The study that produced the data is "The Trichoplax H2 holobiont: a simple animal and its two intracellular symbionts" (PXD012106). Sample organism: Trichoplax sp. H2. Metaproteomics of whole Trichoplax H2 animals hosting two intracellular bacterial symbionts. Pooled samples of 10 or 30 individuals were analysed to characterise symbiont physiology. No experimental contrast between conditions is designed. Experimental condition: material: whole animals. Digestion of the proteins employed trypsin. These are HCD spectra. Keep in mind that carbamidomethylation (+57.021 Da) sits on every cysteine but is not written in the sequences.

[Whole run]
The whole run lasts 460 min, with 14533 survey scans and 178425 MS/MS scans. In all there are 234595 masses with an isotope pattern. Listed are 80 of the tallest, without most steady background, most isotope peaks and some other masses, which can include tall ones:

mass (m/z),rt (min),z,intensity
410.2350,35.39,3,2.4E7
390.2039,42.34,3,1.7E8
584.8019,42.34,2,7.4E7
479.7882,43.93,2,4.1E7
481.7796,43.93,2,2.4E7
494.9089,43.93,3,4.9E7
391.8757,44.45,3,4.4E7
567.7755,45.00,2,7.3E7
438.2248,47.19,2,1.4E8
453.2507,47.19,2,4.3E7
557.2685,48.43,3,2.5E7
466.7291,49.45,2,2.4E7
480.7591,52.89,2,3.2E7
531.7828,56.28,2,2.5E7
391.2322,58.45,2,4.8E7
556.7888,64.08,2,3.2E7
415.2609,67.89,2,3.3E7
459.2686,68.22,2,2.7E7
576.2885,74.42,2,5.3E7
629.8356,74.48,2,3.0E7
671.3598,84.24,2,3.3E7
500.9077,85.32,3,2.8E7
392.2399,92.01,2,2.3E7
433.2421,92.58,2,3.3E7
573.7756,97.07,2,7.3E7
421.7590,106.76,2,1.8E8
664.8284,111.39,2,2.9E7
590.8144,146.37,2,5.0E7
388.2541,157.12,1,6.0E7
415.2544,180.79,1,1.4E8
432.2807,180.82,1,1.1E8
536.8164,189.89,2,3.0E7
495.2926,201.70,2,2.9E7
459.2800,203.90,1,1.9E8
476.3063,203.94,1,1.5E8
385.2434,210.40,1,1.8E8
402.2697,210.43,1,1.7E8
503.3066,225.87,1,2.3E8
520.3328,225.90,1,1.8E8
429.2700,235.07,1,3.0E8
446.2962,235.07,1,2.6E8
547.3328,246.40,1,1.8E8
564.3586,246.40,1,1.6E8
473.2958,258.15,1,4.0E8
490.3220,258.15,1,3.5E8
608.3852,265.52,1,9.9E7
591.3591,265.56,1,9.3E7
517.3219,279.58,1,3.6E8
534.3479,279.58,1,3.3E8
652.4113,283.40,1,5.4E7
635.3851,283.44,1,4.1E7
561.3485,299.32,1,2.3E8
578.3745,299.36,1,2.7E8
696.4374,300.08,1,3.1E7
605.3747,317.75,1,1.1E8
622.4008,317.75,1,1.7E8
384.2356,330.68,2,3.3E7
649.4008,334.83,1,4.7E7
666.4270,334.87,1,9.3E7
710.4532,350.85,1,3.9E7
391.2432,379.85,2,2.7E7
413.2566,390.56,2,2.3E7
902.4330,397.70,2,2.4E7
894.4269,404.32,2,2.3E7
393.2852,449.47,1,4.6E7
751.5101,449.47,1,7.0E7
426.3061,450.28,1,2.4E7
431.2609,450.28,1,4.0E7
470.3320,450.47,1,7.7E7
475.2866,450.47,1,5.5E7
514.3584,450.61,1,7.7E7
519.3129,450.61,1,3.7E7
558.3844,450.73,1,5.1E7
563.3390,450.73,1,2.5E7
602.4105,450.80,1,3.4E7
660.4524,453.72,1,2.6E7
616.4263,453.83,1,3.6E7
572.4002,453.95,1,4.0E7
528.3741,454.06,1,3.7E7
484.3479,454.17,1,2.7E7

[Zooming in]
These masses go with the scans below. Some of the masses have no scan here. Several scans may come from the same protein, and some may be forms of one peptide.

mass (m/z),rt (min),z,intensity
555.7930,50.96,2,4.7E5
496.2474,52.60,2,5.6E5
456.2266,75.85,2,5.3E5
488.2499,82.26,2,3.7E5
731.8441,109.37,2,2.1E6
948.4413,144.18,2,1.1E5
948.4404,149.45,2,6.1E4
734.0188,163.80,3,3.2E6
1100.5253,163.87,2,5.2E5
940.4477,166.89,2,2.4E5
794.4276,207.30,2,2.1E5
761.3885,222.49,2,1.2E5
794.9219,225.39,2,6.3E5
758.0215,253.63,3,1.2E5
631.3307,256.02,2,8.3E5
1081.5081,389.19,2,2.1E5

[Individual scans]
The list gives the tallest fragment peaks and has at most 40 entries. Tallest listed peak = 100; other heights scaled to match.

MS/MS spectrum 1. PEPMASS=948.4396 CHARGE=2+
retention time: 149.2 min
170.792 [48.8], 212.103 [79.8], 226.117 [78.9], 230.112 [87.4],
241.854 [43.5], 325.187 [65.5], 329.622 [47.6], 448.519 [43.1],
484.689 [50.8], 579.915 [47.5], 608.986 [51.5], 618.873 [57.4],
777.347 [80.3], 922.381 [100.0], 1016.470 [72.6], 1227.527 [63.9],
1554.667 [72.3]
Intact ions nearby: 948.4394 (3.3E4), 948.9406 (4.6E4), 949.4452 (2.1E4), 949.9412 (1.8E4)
Peak assignments: 922.381: y8; 1227.527: y11; 777.347: y14++; 230.112: b2; 212.103: b2-H2O; 325.187: b3-H2O; 226.117: int. PQ
Top hit: QTIPQTFGTPGTGCQM[Oxidation]R (90%)
Protein: MAM domain-containing protein (TRIADDRAFT_64188, B3S5U0, Trichoplax adhaerens)

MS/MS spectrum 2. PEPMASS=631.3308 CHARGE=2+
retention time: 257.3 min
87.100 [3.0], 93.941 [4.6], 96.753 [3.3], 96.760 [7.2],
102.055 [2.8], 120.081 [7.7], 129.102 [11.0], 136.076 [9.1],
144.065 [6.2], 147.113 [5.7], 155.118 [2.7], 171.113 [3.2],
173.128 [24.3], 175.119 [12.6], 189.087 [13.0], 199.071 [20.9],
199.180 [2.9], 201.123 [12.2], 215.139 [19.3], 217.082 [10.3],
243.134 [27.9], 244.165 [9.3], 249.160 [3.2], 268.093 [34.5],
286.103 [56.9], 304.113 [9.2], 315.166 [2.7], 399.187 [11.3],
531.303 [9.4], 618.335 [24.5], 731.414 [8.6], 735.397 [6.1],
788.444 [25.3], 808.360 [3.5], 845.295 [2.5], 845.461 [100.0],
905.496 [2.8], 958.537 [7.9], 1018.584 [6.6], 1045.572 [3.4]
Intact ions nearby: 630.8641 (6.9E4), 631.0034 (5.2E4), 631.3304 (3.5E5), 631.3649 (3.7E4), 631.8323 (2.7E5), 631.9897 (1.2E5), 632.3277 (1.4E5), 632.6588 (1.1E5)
Peak assignments: 175.119: y1; 531.303: y4; 618.335: y5; 731.414: y6; 788.444: y7; 845.461: y8; 958.537: y9; 1045.572: y10; 217.082: b2; 304.113: b3; 199.071: b2-H2O; 286.103: b3-H2O; 399.187: b4-H2O; 189.087: a2; 171.113: int. IG; 173.128: int. SI-CO; 201.123: int. SI; 315.166: int. SIGG
Top hit: DTSIGGISGWIR (99%)
Protein: MAM domain-containing protein (TRIADDRAFT_64188, B3S5U0, Trichoplax adhaerens)

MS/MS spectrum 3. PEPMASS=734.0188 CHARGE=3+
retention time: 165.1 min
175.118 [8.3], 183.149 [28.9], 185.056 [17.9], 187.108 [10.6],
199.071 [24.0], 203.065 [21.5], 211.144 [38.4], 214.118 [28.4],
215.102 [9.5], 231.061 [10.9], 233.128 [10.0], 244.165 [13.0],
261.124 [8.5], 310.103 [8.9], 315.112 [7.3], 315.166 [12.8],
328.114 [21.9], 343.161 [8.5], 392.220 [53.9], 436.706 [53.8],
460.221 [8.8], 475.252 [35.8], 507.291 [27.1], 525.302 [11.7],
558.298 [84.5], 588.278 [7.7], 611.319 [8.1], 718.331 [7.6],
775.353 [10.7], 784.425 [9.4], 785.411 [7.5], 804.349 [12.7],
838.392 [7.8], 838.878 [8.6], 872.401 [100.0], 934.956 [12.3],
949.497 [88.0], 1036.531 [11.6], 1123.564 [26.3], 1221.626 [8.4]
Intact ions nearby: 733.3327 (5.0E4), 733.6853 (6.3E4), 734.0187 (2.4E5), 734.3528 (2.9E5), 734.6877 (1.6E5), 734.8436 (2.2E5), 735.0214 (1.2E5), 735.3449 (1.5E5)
Peak assignments: 175.118: y1; 558.298: y5; 718.331: y6; 775.353: y7; 872.401: y8; 436.706: y8++; 214.118: b2; 315.166: b3; 525.302: b5; 785.411: b7; 507.291: b5-H2O; 183.149: int. PL-CO; 211.144: int. PL; 233.128: int. PY-CO; 261.124: int. PY; 315.112: int. PGC; 460.221: int. PYAQ; 588.278: int. PYAQQ
Top hit: VNTPLPYAQQTDPGCPTGQR (90%)
Protein: MAM domain-containing protein (TRIADDRAFT_64188, B3S5U0, Trichoplax adhaerens)

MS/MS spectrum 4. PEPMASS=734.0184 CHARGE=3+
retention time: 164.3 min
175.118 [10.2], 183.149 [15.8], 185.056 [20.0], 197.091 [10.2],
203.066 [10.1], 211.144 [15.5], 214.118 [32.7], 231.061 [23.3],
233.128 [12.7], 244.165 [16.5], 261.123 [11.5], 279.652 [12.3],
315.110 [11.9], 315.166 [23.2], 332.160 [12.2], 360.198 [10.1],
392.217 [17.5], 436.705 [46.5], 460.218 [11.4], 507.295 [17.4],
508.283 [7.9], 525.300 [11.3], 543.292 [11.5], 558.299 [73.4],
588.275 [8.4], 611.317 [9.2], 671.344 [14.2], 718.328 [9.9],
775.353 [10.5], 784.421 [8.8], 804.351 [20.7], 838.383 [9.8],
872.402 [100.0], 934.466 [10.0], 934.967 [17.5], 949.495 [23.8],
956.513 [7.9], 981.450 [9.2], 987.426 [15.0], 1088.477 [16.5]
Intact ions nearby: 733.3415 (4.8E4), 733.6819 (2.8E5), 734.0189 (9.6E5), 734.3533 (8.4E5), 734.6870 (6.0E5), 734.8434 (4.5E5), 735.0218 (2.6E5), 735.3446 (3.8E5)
The same precursor as scan 3. The peaks in common include that scan's b3, b5, y1, y5, y6, y7, y8 and y8++.
Peak assignments: 175.118: y1; 360.198: y3; 558.299: y5; 279.652: y5++; 718.328: y6; 775.353: y7; 872.402: y8; 436.705: y8++; 987.426: y9; 1088.477: y10; 838.383: y15++; 214.118: b2; 315.166: b3; 525.300: b5; 197.091: b2-NH3; 507.295: b5-H2O; 183.149: int. PL-CO; 211.144: int. PL; 233.128: int. PY-CO; 261.123: int. PY; 315.110: int. PGC; 332.160: int. PYA; 460.218: int. PYAQ; 588.275: int. PYAQQ
Top hit: VNTPLPYAQQTDPGCPTGQR (99%)
Protein: MAM domain-containing protein (TRIADDRAFT_64188, B3S5U0, Trichoplax adhaerens)

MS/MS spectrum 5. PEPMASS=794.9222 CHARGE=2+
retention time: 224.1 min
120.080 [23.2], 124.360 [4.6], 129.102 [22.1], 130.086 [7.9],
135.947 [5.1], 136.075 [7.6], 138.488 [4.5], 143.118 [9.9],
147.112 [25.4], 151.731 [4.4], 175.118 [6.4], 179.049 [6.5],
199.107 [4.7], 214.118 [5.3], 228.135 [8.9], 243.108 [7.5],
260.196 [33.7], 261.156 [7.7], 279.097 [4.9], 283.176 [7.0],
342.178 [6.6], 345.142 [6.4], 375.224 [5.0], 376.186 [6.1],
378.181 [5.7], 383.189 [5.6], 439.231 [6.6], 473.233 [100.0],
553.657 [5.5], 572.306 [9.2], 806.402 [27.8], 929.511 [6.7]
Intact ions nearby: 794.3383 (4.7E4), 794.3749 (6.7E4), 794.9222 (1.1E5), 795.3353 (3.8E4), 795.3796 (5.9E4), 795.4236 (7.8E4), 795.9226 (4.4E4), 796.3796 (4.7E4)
Peak assignments: 147.112: y1; 261.156: y3; 376.186: y4; 473.233: y5; 572.306: y6; 806.402: y8; 129.102: y1-H2O; 130.086: y1-NH3; 439.231: b6-H2O; 214.118: int. NV; 228.135: int. LN; 383.189: int. AVPN[Deamidated]; 136.075: imm Y
Top hit: GTGIGALNVYAVPN[Deamidated]GGK (90%)
Protein: MAM domain-containing protein (TRIADDRAFT_64188, B3S5U0, Trichoplax adhaerens)

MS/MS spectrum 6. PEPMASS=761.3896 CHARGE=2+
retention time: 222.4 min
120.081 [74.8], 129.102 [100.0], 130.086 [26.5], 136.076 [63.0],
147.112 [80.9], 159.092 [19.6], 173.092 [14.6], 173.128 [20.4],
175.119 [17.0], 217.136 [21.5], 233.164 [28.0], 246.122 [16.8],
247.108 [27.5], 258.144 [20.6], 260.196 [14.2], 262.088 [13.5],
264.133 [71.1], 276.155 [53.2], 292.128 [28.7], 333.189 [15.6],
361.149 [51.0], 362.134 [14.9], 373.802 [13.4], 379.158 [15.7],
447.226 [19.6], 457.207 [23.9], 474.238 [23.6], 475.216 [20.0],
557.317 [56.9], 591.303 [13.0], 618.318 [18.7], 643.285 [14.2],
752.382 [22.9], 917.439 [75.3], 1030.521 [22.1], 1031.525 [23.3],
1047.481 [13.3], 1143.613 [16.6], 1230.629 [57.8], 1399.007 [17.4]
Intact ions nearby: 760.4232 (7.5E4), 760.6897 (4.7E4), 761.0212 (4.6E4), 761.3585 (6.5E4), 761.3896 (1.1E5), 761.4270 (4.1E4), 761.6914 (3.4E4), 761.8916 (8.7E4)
Peak assignments: 147.112: y1; 333.189: y2; 618.318: y5; 917.439: y8; 1030.521: y9; 1143.613: y10; 1230.629: y11; 292.128: b2; 379.158: b3; 129.102: y1-H2O; 130.086: y1-NH3; 361.149: b3-H2O; 362.134: b3-NH3; 474.238: b4-H2O; 475.216: b4-NH3; 264.133: a2; 752.382: p-H2O++; 136.076: imm Y; 159.092: imm W; 1031.525: y9 iso1
Top hit: QYSIIGNQGDIWK (99%)
Protein: MAM domain-containing protein (TRIADDRAFT_64188, B3S5U0, Trichoplax adhaerens)

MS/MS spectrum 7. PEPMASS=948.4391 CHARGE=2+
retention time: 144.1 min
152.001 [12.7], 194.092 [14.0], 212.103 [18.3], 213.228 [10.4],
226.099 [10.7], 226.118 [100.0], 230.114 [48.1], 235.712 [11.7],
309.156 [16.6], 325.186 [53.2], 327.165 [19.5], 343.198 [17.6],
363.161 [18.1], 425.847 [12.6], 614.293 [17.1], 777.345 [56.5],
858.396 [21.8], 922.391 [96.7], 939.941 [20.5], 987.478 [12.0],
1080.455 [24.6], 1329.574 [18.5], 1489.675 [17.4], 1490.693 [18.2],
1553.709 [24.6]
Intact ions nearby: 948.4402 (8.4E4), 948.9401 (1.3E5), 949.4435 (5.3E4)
Same precursor as scan 1, but 5 min earlier. Recurring here: scan 1's b2, y8 and y14++.
Peak assignments: 922.391: y8; 1080.455: y10; 777.345: y14++; 230.114: b2; 343.198: b3; 212.103: b2-H2O; 325.186: b3-H2O; 226.118: int. PQ; 309.156: int. PQT-H2O; 327.165: int. PQT
Top hit: QTIPQTFGTPGTGCQM[Oxidation]R (90%)
Protein: MAM domain-containing protein (TRIADDRAFT_64188, B3S5U0, Trichoplax adhaerens)

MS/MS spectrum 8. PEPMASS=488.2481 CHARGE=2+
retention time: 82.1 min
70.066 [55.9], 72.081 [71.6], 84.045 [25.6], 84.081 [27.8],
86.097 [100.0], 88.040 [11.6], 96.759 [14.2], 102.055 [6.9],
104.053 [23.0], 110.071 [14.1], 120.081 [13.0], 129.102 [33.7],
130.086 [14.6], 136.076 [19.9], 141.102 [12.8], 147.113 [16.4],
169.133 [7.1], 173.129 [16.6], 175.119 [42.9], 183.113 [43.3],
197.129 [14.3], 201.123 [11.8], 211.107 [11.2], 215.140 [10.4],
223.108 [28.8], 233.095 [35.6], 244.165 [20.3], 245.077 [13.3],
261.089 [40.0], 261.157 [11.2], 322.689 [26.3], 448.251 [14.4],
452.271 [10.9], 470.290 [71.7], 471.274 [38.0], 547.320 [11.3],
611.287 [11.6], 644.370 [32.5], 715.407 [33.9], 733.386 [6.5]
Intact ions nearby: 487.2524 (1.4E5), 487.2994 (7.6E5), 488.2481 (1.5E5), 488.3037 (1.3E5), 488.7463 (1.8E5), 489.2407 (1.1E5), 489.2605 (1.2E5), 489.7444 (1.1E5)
Peak assignments: 175.119: y1; 448.251: y4; 547.320: y5; 644.370: y6; 322.689: y6++; 715.407: y7; 261.089: b2; 233.095: a2; 70.066: imm P; 72.081: imm V; 84.045: imm E-H2O; 102.055: imm E; 104.053: imm M
Top hit: MEAPVVSSR (98%)
Protein: MAM domain-containing protein (TRIADDRAFT_64188, B3S5U0, Trichoplax adhaerens)

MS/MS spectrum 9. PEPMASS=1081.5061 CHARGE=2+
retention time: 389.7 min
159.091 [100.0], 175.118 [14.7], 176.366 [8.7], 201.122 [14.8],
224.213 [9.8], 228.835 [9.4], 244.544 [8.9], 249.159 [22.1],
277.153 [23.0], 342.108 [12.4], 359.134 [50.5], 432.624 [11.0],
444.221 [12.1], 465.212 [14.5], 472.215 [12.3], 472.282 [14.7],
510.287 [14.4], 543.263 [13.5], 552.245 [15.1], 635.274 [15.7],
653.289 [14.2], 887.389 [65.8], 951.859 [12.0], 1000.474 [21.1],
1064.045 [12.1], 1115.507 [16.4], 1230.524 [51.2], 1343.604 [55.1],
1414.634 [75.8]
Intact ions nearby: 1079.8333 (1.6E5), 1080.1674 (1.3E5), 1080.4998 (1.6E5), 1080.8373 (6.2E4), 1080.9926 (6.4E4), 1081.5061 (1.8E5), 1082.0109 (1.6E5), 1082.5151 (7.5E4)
Peak assignments: 465.212: y4; 552.245: y5; 653.289: y6; 887.389: y8; 1000.474: y9; 1115.507: y10; 1230.524: y11; 1343.604: y12; 1414.634: y13; 277.153: b2; 635.274: b5; 249.159: a2; 201.122: int. IS; 359.134: int. WGD; 472.215: int. LWGD; 159.091: imm W
Top hit: YLWGDIAIDDISFTSGCTK (99%)
Protein: MAM domain-containing protein (TRIADDRAFT_64188, B3S5U0, Trichoplax adhaerens)

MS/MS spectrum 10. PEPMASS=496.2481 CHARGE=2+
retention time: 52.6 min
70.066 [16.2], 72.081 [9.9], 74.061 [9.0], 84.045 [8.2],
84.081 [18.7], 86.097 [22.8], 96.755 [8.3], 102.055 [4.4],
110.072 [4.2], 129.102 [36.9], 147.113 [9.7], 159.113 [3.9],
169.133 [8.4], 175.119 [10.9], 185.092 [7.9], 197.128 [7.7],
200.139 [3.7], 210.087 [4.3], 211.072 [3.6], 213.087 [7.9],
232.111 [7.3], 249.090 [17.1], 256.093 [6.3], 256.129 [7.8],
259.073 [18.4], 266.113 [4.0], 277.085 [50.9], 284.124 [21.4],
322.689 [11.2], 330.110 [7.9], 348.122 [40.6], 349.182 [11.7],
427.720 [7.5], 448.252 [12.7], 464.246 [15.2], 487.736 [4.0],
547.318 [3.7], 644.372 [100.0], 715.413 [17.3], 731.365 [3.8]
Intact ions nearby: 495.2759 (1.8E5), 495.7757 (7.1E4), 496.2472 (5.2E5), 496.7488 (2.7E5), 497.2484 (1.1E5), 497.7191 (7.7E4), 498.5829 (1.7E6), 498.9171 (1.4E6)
Against scan 8, the neutral mass is about 16.00 Da heavier. Recurring here: scan 8's y1, y4, y5, y6, y6++ and y7. Shifted by that mass: scan 8's b2 to 277.085.
Peak assignments: 175.119: y1; 349.182: y3; 448.252: y4; 547.318: y5; 644.372: y6; 322.689: y6++; 715.413: y7; 277.085: b2; 348.122: b3; 213.087: b2-CH4SO; 259.073: b2-H2O; 284.124: b3-CH4SO; 330.110: b3-H2O; 249.090: a2; 464.246: p-CH4SO++; 487.736: p-NH3++; 169.133: int. PV-CO; 197.128: int. PV; 70.066: imm P; 72.081: imm V; 84.045: imm E-H2O; 102.055: imm E
Top hit: M[Oxidation]EAPVVSSR (99%)
Protein: MAM domain-containing protein (TRIADDRAFT_64188, B3S5U0, Trichoplax adhaerens)

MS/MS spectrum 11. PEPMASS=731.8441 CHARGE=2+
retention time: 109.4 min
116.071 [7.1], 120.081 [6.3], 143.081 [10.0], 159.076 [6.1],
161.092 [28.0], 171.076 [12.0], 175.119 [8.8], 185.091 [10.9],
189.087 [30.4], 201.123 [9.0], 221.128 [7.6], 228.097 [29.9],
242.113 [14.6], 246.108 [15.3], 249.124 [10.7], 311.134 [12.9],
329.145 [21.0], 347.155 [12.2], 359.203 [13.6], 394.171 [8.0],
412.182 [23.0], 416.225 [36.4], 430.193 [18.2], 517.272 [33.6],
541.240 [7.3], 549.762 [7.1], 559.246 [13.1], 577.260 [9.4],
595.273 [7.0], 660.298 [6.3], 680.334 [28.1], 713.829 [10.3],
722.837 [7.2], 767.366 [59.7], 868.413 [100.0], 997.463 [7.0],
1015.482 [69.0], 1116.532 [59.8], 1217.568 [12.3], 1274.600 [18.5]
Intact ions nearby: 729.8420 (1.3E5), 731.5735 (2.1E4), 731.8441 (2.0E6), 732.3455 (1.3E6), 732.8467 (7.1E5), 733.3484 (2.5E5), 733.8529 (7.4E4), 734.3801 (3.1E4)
Peak assignments: 175.119: y1; 359.203: y3; 416.225: y4; 517.272: y5; 680.334: y6; 767.366: y7; 868.413: y8; 1015.482: y9; 1116.532: y10; 1217.568: y11; 1274.600: y12; 189.087: b2; 246.108: b3; 347.155: b4; 595.273: b6; 997.463: y9-H2O; 549.762: y10-H2O++; 171.076: b2-H2O; 228.097: b3-H2O; 329.145: b4-H2O; 430.193: b5-H2O; 577.260: b6-H2O; 161.092: a2; 722.837: p-H2O++; 159.076: int. GT; 185.091: int. PS; 221.128: int. TF-CO; 242.113: int. GPS; 249.124: int. TF; 120.081: imm F
Top hit: TSGTTFTSYTGPSR (99%)
Protein: MAM domain-containing protein (TRIADDRAFT_64188, B3S5U0, Trichoplax adhaerens)

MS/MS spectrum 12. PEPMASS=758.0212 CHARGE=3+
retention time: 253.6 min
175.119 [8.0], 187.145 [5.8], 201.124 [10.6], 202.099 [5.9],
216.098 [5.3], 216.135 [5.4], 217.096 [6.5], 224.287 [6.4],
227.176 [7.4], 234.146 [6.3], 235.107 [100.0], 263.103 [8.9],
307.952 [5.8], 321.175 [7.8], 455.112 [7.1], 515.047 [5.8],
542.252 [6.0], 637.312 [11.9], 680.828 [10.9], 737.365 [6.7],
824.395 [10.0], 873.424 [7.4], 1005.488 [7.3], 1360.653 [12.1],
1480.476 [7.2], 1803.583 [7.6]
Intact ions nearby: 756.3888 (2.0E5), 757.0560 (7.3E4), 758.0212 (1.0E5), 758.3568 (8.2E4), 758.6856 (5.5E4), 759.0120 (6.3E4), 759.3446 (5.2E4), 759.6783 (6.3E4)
Peak assignments: 234.146: y2; 321.175: y3; 1005.488: y9; 637.312: y12++; 1360.653: y13; 680.828: y13++; 737.365: y14++; 824.395: y16++; 263.103: b2; 216.135: y2-H2O; 235.107: a2; 201.124: int. SL; 216.098: int. GGT
Top hit: DFGGTFSSLSGPNFDHTLASSK (90%)
Protein: MAM domain-containing protein (TRIADDRAFT_64188, B3S5U0, Trichoplax adhaerens)

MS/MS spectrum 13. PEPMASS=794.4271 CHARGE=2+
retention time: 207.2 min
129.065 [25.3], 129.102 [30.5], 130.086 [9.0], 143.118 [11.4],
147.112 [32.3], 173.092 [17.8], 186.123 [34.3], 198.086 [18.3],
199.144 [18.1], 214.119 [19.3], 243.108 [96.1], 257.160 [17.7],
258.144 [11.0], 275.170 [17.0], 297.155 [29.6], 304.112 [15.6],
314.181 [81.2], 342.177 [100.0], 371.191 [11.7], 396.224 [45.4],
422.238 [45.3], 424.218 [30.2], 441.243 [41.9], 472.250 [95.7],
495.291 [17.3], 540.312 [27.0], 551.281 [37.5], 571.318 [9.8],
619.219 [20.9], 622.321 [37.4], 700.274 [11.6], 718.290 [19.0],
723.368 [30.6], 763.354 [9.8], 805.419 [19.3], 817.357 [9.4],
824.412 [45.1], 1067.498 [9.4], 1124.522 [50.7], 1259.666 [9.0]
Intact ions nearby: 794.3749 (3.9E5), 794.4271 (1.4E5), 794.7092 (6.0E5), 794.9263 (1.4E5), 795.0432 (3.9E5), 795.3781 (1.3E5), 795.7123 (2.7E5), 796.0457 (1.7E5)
Relative to scan 5, the neutral mass is about 0.99 Da lighter. Recurring here: that scan's y1. Shifted by that mass: that scan's y5 to 472.250, y6 to 571.318, y8 to 805.419.
Peak assignments: 147.112: y1; 472.250: y5; 571.318: y6; 805.419: y8; 1259.666: y13; 129.102: y1-H2O; 130.086: y1-NH3; 186.123: y2-H2O; 198.086: b3-H2O
Top hit: GTGIGALNVYAVPNGGK (90%)
Protein: MAM domain-containing protein (TRIADDRAFT_64188, B3S5U0, Trichoplax adhaerens)
Likely interfering peptide: GANVVVSDTAEDVGNETTAEFQK, 3+, precursor 794.37. Ions: 129.065: b2; 243.108: b3; 275.170: y2; 342.177: b4; 422.238: y3; 441.243: b5; 540.312: b6; 551.281: y4; 622.321: y5; 723.368: y6; 824.412: y7; 1067.498: y9; 1124.522: y10

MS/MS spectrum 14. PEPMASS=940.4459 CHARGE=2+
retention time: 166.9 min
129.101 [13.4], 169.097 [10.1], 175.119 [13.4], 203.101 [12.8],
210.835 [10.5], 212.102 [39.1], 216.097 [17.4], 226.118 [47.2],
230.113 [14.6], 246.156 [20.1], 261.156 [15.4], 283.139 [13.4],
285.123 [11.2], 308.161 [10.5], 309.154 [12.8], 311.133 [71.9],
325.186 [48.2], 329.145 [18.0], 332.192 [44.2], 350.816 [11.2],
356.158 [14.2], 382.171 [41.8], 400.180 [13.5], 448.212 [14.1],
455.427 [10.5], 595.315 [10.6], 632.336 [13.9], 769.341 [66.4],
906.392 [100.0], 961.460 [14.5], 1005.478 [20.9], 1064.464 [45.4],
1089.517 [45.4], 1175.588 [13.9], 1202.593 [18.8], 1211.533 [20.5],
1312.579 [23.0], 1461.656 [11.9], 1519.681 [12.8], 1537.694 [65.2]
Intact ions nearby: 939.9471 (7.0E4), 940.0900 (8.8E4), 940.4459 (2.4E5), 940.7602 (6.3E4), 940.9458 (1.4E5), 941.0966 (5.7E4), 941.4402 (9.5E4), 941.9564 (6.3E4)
Against scan 7, the neutral mass is about 15.99 Da lighter. Shared peaks include scan 7's b2. Shifted by that mass, divided by the ion's charge: that scan's y8 to 906.392, y10 to 1064.464, y14++ to 769.341.
Peak assignments: 175.119: y1; 906.392: y8; 1064.464: y10; 1211.533: y11; 1312.579: y12; 1537.694: y14; 769.341: y14++; 230.113: b2; 1519.681: y14-H2O; 212.102: b2-H2O; 325.186: b3-H2O; 216.097: int. GTG; 226.118: int. PQ
Top hit: QTIPQTFGTPGTGCQMR (90%)
Protein: MAM domain-containing protein (TRIADDRAFT_64188, B3S5U0, Trichoplax adhaerens)

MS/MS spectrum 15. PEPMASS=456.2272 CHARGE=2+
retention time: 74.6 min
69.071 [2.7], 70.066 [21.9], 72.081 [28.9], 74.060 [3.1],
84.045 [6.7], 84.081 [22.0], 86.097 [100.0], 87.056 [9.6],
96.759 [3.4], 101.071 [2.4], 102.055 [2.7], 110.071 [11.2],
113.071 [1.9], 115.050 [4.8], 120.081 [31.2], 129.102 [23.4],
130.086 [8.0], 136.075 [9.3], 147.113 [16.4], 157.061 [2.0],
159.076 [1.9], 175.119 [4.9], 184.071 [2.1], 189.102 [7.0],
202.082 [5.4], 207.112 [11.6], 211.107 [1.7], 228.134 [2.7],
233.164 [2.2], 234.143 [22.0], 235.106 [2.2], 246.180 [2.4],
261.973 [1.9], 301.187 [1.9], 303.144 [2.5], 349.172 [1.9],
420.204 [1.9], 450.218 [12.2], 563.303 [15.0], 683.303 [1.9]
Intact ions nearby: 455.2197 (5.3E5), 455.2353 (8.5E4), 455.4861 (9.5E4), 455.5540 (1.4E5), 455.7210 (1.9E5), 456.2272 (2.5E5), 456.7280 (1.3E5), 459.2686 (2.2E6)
Peak assignments: 147.113: y1; 234.143: y2; 349.172: y3; 450.218: y4; 563.303: y5; 115.050: b2; 202.082: b3; 129.102: y1-H2O; 130.086: y1-NH3; 184.071: b3-H2O; 87.056: a2; 207.112: int. SF-CO; 235.106: int. SF; 74.060: imm T; 84.081: imm K-NH3; 86.097: imm L/I; 120.081: imm F
Top hit: GGSFLTDSK (99%)
Protein: MAM domain-containing protein (TRIADDRAFT_64188, B3S5U0, Trichoplax adhaerens)

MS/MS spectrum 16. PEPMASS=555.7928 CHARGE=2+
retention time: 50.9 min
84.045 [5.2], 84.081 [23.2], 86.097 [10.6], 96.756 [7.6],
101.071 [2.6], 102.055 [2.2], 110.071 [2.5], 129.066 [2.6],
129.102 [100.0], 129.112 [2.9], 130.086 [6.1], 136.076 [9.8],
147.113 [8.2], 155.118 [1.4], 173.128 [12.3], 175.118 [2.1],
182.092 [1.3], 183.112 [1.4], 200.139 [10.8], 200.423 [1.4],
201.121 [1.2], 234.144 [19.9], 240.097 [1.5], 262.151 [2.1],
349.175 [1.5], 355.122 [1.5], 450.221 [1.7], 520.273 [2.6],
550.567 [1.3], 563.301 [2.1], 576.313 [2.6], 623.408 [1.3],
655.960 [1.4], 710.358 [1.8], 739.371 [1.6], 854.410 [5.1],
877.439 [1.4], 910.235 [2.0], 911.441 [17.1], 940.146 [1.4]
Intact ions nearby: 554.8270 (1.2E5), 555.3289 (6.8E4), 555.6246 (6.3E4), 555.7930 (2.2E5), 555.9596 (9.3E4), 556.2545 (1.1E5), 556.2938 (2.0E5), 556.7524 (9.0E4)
Compared with scan 15, the neutral mass is about 199.13 Da heavier. Recurring here: that scan's y1, y2, y3, y4 and y5.
Peak assignments: 147.113: y1; 234.144: y2; 349.175: y3; 450.221: y4; 563.301: y5; 710.358: y6; 854.410: y8; 911.441: y9; 520.273: y10++; 200.139: b2; 877.439: b9; 129.102: y1-H2O; 130.086: y1-NH3; 183.112: b2-NH3; 84.081: imm K-NH3; 86.097: imm L/I
Top hit: AKGGSFLTDSK (99%)
Protein: MAM domain-containing protein (TRIADDRAFT_64188, B3S5U0, Trichoplax adhaerens)

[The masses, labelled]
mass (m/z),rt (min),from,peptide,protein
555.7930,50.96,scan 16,AKGGSFLTDSK,MAM domain-containing protein (B3S5U0)
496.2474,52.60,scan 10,M[Oxidation]EAPVVSSR,MAM domain-containing protein (B3S5U0)
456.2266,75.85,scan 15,GGSFLTDSK,MAM domain-containing protein (B3S5U0)
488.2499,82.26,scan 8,MEAPVVSSR,MAM domain-containing protein (B3S5U0)
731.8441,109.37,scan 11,TSGTTFTSYTGPSR,MAM domain-containing protein (B3S5U0)
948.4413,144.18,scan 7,QTIPQTFGTPGTGCQM[Oxidation]R,MAM domain-containing protein (B3S5U0)
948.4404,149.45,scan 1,QTIPQTFGTPGTGCQM[Oxidation]R,MAM domain-containing protein (B3S5U0)
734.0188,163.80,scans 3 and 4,VNTPLPYAQQTDPGCPTGQR,MAM domain-containing protein (B3S5U0)
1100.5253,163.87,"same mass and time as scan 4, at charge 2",VNTPLPYAQQTDPGCPTGQR,MAM domain-containing protein (B3S5U0)
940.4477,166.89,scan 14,QTIPQTFGTPGTGCQMR,MAM domain-containing protein (B3S5U0)
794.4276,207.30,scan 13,GTGIGALNVYAVPNGGK,MAM domain-containing protein (B3S5U0)
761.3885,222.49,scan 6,QYSIIGNQGDIWK,MAM domain-containing protein (B3S5U0)
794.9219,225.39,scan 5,GTGIGALNVYAVPN[Deamidated]GGK,MAM domain-containing protein (B3S5U0)
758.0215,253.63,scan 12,DFGGTFSSLSGPNFDHTLASSK,MAM domain-containing protein (B3S5U0)
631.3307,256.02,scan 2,DTSIGGISGWIR,MAM domain-containing protein (B3S5U0)
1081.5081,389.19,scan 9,YLWGDIAIDDISFTSGCTK,MAM domain-containing protein (B3S5U0)

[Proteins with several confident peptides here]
- Scans 1, 2, 3, 4, 5, 6, 7, 8, 9, 10, 11, 12, 13, 14, 15 and 16: 11 peptides of MAM domain-containing protein (TRIADDRAFT_64188, B3S5U0, Trichoplax adhaerens). These scans cover residues 1295-1308, 1358-1374, 1392-1400, 1477-1488, 1518-1528, 1698-1719, 1738-1754, 1782-1794 and 1817-1855 of its 4197 residues.